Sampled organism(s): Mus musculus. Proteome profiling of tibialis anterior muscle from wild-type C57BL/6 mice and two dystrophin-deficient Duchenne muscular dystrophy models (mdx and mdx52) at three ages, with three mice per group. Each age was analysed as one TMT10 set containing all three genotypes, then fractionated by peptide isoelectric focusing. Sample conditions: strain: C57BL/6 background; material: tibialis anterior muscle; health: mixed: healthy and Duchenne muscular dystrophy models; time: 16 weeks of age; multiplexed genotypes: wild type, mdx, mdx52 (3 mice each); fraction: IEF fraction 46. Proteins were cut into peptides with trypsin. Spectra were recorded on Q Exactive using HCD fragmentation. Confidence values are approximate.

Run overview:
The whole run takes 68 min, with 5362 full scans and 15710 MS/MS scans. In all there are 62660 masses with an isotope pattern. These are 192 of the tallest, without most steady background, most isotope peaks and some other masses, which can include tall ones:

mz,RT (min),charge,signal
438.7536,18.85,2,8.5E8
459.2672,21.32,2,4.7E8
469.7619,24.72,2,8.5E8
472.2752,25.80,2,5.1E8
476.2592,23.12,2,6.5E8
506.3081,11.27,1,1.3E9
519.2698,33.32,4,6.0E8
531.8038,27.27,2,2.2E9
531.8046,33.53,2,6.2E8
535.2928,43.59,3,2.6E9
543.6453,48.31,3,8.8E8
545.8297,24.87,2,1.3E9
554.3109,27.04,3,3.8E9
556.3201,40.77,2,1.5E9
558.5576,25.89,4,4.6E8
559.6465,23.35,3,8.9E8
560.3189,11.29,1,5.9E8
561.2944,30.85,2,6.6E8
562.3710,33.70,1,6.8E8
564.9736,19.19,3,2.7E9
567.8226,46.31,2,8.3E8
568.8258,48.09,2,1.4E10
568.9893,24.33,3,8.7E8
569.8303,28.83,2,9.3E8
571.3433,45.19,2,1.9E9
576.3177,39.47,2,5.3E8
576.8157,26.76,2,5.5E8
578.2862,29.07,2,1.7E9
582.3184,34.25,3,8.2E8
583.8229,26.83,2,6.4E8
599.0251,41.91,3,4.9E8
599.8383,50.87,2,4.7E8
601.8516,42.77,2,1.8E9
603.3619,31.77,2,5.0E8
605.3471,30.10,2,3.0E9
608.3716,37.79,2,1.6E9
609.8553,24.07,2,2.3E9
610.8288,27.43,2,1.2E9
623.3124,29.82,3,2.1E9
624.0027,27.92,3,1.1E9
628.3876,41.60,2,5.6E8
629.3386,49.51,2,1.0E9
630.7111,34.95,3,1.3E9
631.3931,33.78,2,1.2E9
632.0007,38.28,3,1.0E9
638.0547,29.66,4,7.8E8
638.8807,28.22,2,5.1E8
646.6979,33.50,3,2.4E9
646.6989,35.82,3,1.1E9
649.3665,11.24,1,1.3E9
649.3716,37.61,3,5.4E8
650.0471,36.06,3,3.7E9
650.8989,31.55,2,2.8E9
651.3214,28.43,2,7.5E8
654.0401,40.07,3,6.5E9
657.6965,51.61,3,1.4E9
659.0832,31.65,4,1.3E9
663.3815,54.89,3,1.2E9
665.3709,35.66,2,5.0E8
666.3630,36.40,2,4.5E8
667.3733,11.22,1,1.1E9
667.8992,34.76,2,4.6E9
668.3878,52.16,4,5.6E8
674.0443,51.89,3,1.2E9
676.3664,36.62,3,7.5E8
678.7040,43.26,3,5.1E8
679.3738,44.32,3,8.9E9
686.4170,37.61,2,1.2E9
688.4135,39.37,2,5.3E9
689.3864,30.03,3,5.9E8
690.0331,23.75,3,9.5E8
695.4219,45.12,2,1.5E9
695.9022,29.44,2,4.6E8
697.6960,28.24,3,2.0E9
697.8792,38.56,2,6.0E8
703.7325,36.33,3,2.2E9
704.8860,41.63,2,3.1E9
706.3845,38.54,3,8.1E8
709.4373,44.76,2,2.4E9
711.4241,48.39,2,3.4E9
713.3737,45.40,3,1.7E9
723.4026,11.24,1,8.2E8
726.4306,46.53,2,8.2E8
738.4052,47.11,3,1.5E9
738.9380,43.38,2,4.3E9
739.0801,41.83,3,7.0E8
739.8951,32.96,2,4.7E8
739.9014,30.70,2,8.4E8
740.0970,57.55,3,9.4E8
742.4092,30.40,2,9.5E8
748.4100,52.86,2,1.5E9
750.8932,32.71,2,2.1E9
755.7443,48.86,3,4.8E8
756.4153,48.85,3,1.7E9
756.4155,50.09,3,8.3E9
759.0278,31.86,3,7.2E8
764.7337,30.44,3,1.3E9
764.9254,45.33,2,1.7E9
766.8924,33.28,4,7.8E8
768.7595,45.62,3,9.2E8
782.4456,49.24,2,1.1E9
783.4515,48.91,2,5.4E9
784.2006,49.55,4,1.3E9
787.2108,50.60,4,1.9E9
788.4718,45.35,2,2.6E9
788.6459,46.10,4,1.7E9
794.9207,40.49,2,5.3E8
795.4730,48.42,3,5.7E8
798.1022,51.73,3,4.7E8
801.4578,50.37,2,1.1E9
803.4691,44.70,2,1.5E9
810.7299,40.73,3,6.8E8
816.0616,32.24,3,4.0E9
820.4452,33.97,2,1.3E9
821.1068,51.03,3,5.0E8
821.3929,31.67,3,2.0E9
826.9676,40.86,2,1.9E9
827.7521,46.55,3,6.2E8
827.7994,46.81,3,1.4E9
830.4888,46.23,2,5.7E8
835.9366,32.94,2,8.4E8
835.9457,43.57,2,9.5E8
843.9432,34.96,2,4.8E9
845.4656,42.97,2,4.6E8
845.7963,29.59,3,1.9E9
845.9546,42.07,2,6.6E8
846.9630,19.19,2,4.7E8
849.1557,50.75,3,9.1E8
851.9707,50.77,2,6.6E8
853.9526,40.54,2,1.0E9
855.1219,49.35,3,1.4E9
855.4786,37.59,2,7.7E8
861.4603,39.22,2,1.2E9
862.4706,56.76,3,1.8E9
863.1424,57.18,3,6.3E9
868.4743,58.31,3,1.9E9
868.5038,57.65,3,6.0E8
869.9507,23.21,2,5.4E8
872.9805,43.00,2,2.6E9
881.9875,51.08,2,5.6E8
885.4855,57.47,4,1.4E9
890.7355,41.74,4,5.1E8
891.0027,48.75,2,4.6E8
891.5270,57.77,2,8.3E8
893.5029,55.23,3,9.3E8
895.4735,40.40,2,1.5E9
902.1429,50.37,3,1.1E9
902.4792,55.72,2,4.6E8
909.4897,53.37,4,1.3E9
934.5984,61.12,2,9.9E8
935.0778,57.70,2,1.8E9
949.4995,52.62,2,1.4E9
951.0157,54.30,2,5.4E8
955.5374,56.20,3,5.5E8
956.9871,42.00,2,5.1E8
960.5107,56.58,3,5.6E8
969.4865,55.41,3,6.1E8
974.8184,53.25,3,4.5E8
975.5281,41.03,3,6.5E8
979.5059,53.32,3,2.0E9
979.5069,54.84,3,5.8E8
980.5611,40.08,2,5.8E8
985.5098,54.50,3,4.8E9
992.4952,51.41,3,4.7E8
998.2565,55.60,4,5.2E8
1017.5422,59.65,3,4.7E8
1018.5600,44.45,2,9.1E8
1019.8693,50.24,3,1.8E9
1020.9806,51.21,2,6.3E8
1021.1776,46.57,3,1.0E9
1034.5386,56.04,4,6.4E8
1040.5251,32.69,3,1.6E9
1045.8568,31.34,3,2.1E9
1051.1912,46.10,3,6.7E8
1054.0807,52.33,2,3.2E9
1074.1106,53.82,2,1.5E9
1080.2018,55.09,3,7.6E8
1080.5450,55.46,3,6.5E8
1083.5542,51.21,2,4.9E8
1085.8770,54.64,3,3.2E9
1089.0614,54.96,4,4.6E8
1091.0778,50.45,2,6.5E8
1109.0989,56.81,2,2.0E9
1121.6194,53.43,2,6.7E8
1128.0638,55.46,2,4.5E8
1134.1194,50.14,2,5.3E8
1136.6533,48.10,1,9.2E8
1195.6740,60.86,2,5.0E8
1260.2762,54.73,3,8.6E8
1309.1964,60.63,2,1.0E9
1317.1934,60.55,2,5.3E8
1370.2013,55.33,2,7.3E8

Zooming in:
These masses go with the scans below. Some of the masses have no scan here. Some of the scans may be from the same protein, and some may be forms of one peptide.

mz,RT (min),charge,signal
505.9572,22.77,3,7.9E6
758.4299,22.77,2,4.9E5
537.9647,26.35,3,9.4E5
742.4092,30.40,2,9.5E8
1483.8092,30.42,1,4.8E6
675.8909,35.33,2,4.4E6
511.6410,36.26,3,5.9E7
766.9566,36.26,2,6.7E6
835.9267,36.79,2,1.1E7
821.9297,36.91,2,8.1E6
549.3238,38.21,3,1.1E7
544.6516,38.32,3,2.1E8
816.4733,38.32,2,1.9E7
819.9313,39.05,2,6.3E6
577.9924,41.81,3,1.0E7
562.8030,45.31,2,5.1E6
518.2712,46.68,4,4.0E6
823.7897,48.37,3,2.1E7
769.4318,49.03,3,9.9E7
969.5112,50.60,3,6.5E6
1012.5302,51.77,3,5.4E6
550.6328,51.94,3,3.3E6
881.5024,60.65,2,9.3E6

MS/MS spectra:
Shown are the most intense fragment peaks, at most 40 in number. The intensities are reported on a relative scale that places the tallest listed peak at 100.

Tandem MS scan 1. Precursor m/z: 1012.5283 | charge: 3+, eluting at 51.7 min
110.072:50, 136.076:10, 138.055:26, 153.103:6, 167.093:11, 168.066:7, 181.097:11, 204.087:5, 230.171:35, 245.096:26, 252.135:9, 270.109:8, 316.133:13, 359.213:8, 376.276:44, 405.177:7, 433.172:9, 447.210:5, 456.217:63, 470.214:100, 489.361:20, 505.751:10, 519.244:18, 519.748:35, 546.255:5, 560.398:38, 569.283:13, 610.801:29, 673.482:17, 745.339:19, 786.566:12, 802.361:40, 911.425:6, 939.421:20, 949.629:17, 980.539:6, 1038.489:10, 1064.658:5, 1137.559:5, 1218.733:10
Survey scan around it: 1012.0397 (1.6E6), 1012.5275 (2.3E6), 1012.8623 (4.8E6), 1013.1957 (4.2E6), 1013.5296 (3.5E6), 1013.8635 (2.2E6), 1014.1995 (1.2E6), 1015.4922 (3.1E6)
Call: [+229.1629]-EC[+57.0215]PEGHVVTYTPM[+15.9949]APGN[+0.9840]YLIAIK[+229.1629]
Conf.: 80%
Other possibilities: [+229.1629]-EC[+57.0215]PEGHVVTYTP[+15.9949]MAPGN[+0.9840]YLIAIK[+229.1629] 10%; [+229.1629]-EC[+57.0215]PEGHVVTYTPMAP[+15.9949]GN[+0.9840]YLIAIK[+229.1629] 10%
Too few site-determining ions to place the modification firmly.
Peak annotations (best match): 110.072 immonium H, 136.076 immonium Y, 230.171 cleaved tag, 245.096 int. PM[+15.9949], 270.109 int. PGN[+0.9840], 316.133 int. PM[+15.9949]A, 359.213 b1, 376.276 y1, 433.172 int. PGN[+0.9840]Y, 470.214 b6^2, 489.361 y2, 519.244 b2, 519.748 b7^2, 546.255 int. PGN[+0.9840]YL, 560.398 y3, 569.283 b8^2, 610.801 b9-H2O^2, 673.482 y4, 745.339 b4, 786.566 y5, 802.361 b5, 911.425 a6, 939.421 b6, 949.629 y6, 1038.489 b7, 1064.658 y7, 1137.559 b8, 1218.733 y9

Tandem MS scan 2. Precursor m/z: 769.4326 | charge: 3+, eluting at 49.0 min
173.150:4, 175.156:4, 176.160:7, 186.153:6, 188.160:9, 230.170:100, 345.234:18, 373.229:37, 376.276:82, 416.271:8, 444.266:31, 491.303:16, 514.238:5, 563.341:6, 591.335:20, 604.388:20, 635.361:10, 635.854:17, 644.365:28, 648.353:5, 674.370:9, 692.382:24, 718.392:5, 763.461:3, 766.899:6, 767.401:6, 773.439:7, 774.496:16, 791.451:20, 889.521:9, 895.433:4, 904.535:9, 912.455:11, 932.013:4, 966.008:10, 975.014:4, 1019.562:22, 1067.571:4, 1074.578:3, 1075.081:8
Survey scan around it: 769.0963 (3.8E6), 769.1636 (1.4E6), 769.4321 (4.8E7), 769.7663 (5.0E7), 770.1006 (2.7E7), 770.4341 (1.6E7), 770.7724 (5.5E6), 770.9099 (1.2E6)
Call: [+229.1629]-E[+14.0157]AFTVIDQNRDGIIDK[+229.1629]
Conf.: 90%
Peak annotations: 230.170 cleaved tag, 345.234 a1, 373.229 b1, 376.276 y1, 416.271 a2, 444.266 b2, 491.303 y2, 514.238 int. DQNR, 563.341 a3, 591.335 b3, 604.388 y3, 635.361 y9-H2O^2, 635.854 y9-NH3^2, 644.365 y9^2, 674.370 b4-H2O, 692.382 b4, 763.461 a5, 766.899 b11^2, 767.401 b11^2 iso1, 773.439 b5-H2O, 774.496 y5, 791.451 b5, 889.521 y6, 904.535 b6, 932.013 y14^2, 966.008 b15^2, 1019.562 b7

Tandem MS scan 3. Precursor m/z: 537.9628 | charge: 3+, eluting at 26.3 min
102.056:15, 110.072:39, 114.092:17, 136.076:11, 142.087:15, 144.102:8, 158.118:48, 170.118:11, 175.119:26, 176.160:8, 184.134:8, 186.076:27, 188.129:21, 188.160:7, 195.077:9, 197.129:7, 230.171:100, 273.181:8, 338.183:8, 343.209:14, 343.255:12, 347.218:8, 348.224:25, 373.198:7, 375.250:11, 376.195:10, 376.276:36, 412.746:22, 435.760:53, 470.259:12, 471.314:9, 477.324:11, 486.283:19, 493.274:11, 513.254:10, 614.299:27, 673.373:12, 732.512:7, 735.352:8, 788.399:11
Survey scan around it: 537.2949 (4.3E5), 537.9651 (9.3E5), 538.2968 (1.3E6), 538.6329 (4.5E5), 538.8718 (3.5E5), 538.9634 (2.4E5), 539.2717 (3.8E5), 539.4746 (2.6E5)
Call: [+229.1629]-LQSDN[+0.9840]EYRK[+229.1629]
Conf.: 99%
Peak annotations: 102.056 immonium E, 136.076 immonium Y, 230.171 cleaved tag, 343.255 b1, 348.224 y3^2, 376.276 y1, 412.746 y4^2, 470.259 y5^2, 471.314 b2, 673.373 b4, 788.399 b5

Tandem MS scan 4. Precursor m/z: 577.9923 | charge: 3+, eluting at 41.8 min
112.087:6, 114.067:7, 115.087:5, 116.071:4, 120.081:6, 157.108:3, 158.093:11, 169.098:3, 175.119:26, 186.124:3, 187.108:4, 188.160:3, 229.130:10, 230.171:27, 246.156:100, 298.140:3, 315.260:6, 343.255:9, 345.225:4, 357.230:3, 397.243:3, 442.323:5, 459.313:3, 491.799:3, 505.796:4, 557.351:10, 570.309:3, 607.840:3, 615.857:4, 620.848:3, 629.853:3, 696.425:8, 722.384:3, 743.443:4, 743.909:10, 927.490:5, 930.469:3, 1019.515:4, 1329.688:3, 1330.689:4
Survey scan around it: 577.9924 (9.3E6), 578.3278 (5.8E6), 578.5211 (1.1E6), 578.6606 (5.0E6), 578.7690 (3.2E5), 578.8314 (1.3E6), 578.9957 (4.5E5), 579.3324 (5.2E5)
Call: [+229.1629]-IVDRPAEFTIDAR
Conf.: 99%
Peak annotations: 112.087 immonium R-NH3, 120.081 immonium F, 157.108 y1-H2O, 158.093 y1-NH3, 169.098 int. PA, 175.119 y1, 229.130 y2-NH3, 230.171 cleaved tag, 246.156 y2, 298.140 int. PAE, 315.260 a1, 343.255 b1, 357.230 b4^2, 397.243 b5-NH3^2, 442.323 b2, 505.796 b7^2, 557.351 b3, 620.848 b9-H2O^2, 629.853 b9^2, 696.425 b4-NH3, 722.384 y6, 743.909 b11^2, 1019.515 y9

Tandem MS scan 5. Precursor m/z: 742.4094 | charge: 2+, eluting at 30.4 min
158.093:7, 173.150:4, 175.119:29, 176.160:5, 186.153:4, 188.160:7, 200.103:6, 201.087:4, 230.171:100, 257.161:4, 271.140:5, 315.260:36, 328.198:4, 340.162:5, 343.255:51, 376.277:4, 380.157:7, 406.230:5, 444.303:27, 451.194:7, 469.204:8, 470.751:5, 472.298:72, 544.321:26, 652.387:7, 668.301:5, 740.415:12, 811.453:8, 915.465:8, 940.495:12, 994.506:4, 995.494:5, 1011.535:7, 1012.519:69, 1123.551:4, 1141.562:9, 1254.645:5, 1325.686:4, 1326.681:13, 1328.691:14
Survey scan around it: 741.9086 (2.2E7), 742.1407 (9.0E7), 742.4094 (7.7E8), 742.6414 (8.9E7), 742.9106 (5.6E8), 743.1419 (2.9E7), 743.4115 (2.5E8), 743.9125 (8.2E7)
Call: [+229.1629]-LEPGGGAEAQAVR
Conf.: 99%
Peak annotations: 158.093 y1-NH3, 175.119 y1, 200.103 int. AQ, 201.087 int. AE, 230.171 cleaved tag, 257.161 y2-NH3, 271.140 int. AQA, 315.260 a1, 328.198 y3-NH3, 340.162 int. PGGGA, 343.255 b1, 444.303 a2, 469.204 int. PGGGAE, 472.298 b2, 544.321 y5, 740.415 b6, 811.453 b7, 915.465 y10, 940.495 b8, 994.506 y11-H2O, 995.494 y11-NH3, 1011.535 b9, 1012.519 y11, 1123.551 y12-H2O, 1141.562 y12

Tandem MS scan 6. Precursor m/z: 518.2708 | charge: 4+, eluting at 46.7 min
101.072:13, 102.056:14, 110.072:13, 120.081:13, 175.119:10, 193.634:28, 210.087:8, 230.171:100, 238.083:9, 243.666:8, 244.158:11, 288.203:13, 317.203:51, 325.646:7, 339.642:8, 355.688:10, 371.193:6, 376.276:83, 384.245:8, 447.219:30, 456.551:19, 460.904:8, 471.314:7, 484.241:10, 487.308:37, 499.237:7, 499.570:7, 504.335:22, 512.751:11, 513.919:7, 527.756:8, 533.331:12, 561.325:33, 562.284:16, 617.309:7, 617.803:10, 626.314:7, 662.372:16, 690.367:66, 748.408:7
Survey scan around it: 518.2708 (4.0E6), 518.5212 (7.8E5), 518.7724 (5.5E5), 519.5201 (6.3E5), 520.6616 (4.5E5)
Call: [+229.1629]-SPFEVQVSPEAGAQK[+229.1629] and a calcium ion in place of two protons (+37.947 Da), position not fixed by the fragments
Conf.: 90%
Peak annotations: 101.072 immonium Q, 102.056 immonium E, 120.081 immonium F, 230.171 cleaved tag, 244.158 y2-NH3^2, 317.203 b1, 376.276 y1, 484.241 y7^2, 487.308 y2-NH3, 504.335 y2, 527.756 y8^2, 533.331 a3, 561.325 b3, 662.372 a4, 690.367 b4

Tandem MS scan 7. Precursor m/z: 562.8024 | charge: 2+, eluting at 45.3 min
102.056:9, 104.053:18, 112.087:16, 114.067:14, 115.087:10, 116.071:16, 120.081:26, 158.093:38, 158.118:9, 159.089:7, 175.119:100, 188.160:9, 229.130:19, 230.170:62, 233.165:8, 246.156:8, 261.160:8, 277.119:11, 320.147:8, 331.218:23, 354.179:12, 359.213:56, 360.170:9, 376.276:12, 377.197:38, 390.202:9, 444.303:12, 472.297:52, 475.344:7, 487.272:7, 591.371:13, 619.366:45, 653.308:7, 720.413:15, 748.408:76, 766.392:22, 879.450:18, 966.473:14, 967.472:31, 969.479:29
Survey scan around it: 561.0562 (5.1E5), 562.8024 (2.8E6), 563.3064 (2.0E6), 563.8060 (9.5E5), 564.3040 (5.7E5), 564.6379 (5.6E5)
Call: [+229.1629]-ELFEMAR
Conf.: 99%
Peak annotations: 102.056 immonium E, 104.053 immonium M, 112.087 immonium R-NH3, 120.081 immonium F, 158.093 y1-NH3, 175.119 y1, 229.130 y2-NH3, 230.170 cleaved tag, 233.165 int. LF-CO, 246.156 y2, 261.160 int. LF, 277.119 int. FE, 331.218 a1, 359.213 b1, 360.170 y3-NH3, 377.197 y3, 390.202 int. LFE, 444.303 a2, 472.297 b2, 591.371 a3, 619.366 b3, 653.308 y5, 720.413 a4, 748.408 b4, 766.392 y6, 879.450 b5

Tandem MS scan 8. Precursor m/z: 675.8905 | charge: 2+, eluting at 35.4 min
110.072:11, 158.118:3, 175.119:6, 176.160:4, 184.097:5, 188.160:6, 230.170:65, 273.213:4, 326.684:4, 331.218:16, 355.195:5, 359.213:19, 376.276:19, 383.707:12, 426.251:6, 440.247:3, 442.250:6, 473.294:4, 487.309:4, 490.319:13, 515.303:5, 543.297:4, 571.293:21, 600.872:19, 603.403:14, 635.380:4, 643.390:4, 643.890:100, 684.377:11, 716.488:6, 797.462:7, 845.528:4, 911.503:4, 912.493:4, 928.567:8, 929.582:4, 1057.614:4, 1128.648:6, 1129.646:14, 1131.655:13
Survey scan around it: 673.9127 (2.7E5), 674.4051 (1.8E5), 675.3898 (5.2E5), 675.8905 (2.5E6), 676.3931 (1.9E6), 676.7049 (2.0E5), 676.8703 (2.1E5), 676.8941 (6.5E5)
Call: [+229.1629]-EM[+15.9949]EILNK[+229.1629]
Conf.: 99%
Peak annotations: 230.170 cleaved tag, 331.218 a1, 359.213 b1, 376.276 y1, 442.250 b2-CH4SO, 473.294 y2-NH3, 490.319 y2, 571.293 b3-CH4SO, 603.403 y3, 643.890 precursor-CH4SO^2, 684.377 b4-CH4SO, 716.488 y4, 797.462 b5-CH4SO, 845.528 y5, 911.503 b6-CH4SO, 928.567 y6-CH4SO

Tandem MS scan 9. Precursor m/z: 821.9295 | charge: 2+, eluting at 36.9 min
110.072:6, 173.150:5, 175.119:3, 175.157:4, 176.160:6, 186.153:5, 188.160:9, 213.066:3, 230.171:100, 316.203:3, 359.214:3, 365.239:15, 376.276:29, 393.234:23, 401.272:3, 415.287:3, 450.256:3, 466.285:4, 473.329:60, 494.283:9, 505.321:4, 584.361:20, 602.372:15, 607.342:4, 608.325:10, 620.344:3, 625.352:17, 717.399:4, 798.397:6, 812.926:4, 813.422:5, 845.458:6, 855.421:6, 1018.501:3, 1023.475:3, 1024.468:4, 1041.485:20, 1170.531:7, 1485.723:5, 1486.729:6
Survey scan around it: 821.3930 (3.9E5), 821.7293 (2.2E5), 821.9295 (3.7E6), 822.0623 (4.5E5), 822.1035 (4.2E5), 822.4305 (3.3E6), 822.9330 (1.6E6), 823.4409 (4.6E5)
Call: [+229.1629]-YTNW[+3.9949]GADEPK[+229.1629]
Conf.: 90%
Peak annotations: 230.171 cleaved tag, 365.239 a1, 376.276 y1, 393.234 b1, 466.285 a2, 473.329 y2, 494.283 b2, 584.361 y3-H2O, 602.372 y3, 608.325 b3, 717.399 y4, 798.397 b4, 812.926 precursor-H2O^2, 813.422 precursor-NH3^2, 845.458 y6, 855.421 b5, 1018.501 y7-NH3, 1023.475 b7-H2O, 1024.468 b7-NH3, 1041.485 b7, 1170.531 b8

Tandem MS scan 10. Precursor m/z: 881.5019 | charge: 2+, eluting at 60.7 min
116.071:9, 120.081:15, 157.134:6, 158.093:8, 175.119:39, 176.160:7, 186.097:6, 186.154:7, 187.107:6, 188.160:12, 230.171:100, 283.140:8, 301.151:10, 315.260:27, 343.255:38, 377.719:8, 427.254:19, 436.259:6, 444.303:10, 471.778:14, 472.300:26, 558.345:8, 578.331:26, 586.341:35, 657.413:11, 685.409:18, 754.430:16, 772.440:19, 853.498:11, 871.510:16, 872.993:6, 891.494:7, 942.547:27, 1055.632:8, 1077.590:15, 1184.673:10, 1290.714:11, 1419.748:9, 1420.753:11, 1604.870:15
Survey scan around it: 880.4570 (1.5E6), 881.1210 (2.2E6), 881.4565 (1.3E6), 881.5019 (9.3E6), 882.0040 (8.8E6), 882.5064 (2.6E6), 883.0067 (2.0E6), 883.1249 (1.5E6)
Call: [+229.1629]-LENVSVALEFLE[+14.0157]R
Conf.: 90%
Peak annotations: 120.081 immonium F, 158.093 y1-NH3, 175.119 y1, 187.107 int. VS, 230.171 cleaved tag, 301.151 y2-NH3, 315.260 a1, 343.255 b1, 444.303 a2, 472.300 b2, 558.345 a3, 578.331 y4, 586.341 b3, 657.413 a4, 685.409 b4, 754.430 b5-H2O, 772.440 b5, 853.498 b6-H2O, 871.510 b6, 872.993 precursor-NH3^2, 891.494 y7, 942.547 b7, 1055.632 b8, 1077.590 y9, 1184.673 b9, 1290.714 y11, 1419.748 y12, 1420.753 y12 iso1

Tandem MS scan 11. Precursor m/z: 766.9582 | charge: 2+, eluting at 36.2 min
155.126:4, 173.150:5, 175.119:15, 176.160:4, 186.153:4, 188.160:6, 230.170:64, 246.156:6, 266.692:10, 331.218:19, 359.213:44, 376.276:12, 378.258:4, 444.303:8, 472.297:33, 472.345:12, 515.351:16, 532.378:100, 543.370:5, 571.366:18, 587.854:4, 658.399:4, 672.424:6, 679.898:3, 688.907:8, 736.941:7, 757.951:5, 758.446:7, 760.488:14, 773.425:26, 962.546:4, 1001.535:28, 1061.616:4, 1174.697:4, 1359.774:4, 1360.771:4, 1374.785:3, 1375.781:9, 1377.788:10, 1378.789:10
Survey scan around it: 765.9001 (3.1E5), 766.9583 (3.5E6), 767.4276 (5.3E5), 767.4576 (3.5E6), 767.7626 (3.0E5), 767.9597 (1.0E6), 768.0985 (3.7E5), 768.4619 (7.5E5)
Call: [+229.1629]-ELVSDLDK[+229.1629]R
Conf.: 99%
Peak annotations: 175.119 y1, 230.170 cleaved tag, 331.218 a1, 359.213 b1, 444.303 a2, 472.297 b2, 515.351 y2-NH3, 532.378 y2, 543.370 a3, 571.366 b3, 587.854 y8^2, 658.399 b4, 679.898 b8^2, 757.951 precursor-H2O^2, 758.446 precursor-NH3^2, 760.488 y4, 773.425 b5, 962.546 y6, 1001.535 b7, 1061.616 y7, 1174.697 y8

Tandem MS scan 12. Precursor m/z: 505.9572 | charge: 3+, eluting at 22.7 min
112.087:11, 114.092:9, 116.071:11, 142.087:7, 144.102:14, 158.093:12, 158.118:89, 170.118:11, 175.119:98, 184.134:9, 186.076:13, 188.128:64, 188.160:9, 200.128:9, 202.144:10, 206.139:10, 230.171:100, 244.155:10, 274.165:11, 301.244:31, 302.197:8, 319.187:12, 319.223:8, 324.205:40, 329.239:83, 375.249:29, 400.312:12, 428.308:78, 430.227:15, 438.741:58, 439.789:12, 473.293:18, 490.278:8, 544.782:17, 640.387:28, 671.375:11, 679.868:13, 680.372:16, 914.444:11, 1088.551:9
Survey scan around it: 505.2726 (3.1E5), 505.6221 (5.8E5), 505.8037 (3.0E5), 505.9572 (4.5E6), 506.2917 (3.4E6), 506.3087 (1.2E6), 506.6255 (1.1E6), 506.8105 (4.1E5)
Call: [+229.1629]-VVPN[+0.9840]NDK[+229.1629]DR
Conf.: 95%
Peak annotations: 112.087 immonium R-NH3, 158.093 y1-NH3, 175.119 y1, 230.171 cleaved tag, 301.244 a1, 324.205 y3^2, 329.239 b1, 400.312 a2, 428.308 b2, 430.227 y5-NH3^2, 438.741 y5^2, 473.293 int. DK[+229.1629], 544.782 y7^2, 640.387 b4, 671.375 b8^2, 914.444 int. PN[+0.9840]NDK[+229.1629]D, 1088.551 y7

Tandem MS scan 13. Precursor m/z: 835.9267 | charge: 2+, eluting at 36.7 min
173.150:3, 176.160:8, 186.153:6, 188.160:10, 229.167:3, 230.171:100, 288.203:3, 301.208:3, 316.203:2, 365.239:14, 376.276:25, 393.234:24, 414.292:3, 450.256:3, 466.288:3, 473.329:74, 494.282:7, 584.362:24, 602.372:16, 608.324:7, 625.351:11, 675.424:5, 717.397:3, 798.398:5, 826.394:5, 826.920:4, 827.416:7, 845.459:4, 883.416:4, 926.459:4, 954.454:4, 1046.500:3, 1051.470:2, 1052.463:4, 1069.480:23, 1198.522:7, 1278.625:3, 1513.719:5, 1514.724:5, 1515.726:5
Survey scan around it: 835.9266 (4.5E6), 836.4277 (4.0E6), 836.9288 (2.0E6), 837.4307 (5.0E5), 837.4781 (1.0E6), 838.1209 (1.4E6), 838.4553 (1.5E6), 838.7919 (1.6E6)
Against scan 9, this peptide measures about 27.99 Da heavier. Shared peaks include that scan's b1, b2, b3, y1, y2, y3, y4 and y6. Moved by the same mass: that scan's b4 to 826.394, b5 to 883.416, b7 to 1069.480, b8 to 1198.522.
Call: [+229.1629]-YTNW[+31.9898]GADEPK[+229.1629]
Conf.: 90%
Peak annotations: 230.171 cleaved tag, 365.239 a1, 376.276 y1, 393.234 b1, 466.288 a2, 473.329 y2, 494.282 b2, 584.362 y3-H2O, 602.372 y3, 608.324 b3, 717.397 y4, 798.398 a4, 826.394 b4, 826.920 precursor-H2O^2, 827.416 precursor-NH3^2, 845.459 y6, 883.416 b5, 926.459 a6, 954.454 b6, 1046.500 y7-NH3, 1051.470 b7-H2O, 1052.463 b7-NH3, 1069.480 b7, 1198.522 b8, 1278.625 y9

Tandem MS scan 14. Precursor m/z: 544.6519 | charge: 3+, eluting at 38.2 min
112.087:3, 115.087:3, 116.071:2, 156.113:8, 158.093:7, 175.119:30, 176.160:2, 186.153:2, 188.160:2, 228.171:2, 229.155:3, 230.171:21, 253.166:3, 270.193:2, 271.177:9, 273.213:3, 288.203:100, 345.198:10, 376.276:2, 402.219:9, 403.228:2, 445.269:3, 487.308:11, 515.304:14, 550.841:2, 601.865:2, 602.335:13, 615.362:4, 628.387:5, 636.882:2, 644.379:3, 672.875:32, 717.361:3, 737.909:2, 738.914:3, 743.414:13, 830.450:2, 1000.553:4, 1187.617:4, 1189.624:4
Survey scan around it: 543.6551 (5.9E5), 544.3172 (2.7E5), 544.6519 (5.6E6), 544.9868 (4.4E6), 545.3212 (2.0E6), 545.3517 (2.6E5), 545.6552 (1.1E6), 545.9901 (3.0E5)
Call: [+229.1629]-DGIIDK[+229.1629]EDLR
Conf.: 99%
Peak annotations: 112.087 immonium R-NH3, 158.093 y1-NH3, 175.119 y1, 230.171 cleaved tag, 270.193 y2-H2O, 271.177 y2-NH3, 288.203 y2, 345.198 b1, 402.219 b2, 403.228 y3, 445.269 y5^2, 487.308 a3, 515.304 b3, 550.841 b6^2, 602.335 int. DK[+229.1629]E, 615.362 b7^2, 628.387 b4, 644.379 y9^2, 672.875 b8^2, 717.361 int. DK[+229.1629]ED, 743.414 b5

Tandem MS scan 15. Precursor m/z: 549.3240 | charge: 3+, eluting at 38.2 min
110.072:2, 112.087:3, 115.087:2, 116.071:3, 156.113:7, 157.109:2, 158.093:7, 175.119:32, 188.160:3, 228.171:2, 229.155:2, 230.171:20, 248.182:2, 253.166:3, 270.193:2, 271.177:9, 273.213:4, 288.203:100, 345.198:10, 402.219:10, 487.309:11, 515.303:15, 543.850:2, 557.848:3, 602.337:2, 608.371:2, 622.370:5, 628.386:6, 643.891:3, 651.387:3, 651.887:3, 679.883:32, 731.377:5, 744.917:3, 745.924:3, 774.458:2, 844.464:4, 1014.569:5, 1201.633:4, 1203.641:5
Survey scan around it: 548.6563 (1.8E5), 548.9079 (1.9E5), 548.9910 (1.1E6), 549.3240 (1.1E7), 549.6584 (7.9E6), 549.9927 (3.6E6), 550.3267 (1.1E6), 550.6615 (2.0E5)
Call: no reliable match

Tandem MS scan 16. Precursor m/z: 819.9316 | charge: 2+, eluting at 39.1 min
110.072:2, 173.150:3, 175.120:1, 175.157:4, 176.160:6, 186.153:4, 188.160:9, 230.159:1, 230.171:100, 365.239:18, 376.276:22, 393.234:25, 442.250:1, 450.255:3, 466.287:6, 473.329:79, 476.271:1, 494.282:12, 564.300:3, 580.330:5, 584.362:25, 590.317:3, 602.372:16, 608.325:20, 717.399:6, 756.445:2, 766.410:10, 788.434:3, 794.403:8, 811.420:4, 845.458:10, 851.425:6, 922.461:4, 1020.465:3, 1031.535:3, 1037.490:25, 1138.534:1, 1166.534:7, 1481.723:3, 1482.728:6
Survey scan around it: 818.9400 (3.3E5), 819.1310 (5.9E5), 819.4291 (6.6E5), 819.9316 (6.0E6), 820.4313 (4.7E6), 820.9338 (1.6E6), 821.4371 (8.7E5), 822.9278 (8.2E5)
Compared with scan 9, the neutral mass is about 4.00 Da lighter. The peaks in common include that scan's b1, b2, b3, y1, y2, y3, y4 and y6. Moved by the same mass: that scan's b4 to 794.403, b5 to 851.425, b7 to 1037.490, b8 to 1166.534.
Call: [+229.1629]-YTNWGADEPK[+229.1629]
Conf.: 99%
Peak annotations: 230.171 cleaved tag, 365.239 a1, 376.276 y1, 393.234 b1, 466.287 a2, 473.329 y2, 476.271 b2-H2O, 494.282 b2, 580.330 a3, 584.362 y3-H2O, 590.317 b3-H2O, 602.372 y3, 608.325 b3, 717.399 y4, 766.410 a4, 788.434 y5, 794.403 b4, 811.420 precursor-NH3^2, 845.458 y6, 851.425 b5, 922.461 b6, 1020.465 b7-NH3, 1031.535 y7, 1037.490 b7, 1138.534 a8, 1166.534 b8

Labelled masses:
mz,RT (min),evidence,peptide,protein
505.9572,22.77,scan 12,[+229.1629]-VVPN[+0.9840]NDK[+229.1629]DR,Flnc
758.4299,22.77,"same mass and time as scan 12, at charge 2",[+229.1629]-VVPN[+0.9840]NDK[+229.1629]DR,Flnc
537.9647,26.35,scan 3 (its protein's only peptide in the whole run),[+229.1629]-LQSDN[+0.9840]EYRK[+229.1629],Nrap (rests on one peptide)
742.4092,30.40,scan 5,[+229.1629]-LEPGGGAEAQAVR,Flnc
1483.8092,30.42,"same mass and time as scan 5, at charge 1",[+229.1629]-LEPGGGAEAQAVR,Flnc
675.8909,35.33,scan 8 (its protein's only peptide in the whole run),[+229.1629]-EM[+15.9949]EILNK[+229.1629],Rapgef1 (rests on one peptide)
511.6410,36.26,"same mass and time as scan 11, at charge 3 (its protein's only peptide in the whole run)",[+229.1629]-ELVSDLDK[+229.1629]R,Serpina3n (rests on one peptide)
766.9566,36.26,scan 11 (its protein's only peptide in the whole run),[+229.1629]-ELVSDLDK[+229.1629]R,Serpina3n (rests on one peptide)
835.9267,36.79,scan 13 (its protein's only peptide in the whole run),[+229.1629]-YTNW[+31.9898]GADEPK[+229.1629],Mrc1 (rests on one peptide)
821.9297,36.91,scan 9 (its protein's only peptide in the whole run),[+229.1629]-YTNW[+3.9949]GADEPK[+229.1629],Mrc1 (rests on one peptide)
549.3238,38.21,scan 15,unknown,-
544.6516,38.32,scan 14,[+229.1629]-DGIIDK[+229.1629]EDLR,Myl11
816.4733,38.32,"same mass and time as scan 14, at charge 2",[+229.1629]-DGIIDK[+229.1629]EDLR,Myl11
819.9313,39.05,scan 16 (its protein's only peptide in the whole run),[+229.1629]-YTNWGADEPK[+229.1629],Mrc1 (rests on one peptide)
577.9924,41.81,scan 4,[+229.1629]-IVDRPAEFTIDAR,Flnc
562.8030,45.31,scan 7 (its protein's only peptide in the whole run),[+229.1629]-ELFEMAR,Psmc2 (rests on one peptide)
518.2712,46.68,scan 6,[+229.1629]-SPFEVQVSPEAGAQK[+229.1629] with a calcium ion in place of two protons (+37.947 Da); the site is not settled,Flnc
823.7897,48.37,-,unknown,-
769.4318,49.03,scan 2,[+229.1629]-E[+14.0157]AFTVIDQNRDGIIDK[+229.1629],Myl11
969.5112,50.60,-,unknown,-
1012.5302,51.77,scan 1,[+229.1629]-EC[+57.0215]PEGHVVTYTPM[+15.9949]APGN[+0.9840]YLIAIK[+229.1629] (site uncertain),Flnc
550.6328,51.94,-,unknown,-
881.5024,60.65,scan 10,[+229.1629]-LENVSVALEFLE[+14.0157]R,Flnc

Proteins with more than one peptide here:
- Scans 1, 4, 5, 6, 10 and 12: 6 peptides of Filamin-C (Flnc, Q8VHX6). These scans cover residues 98-110, 327-335, 560-574, 684-696, 1016-1028 and 2555-2577 of its 2726 residues.
- Scans 2 and 14: 2 peptides of Myosin regulatory light chain 11 (Myl11, P97457). These scans cover residues 32-51 of its 169 residues.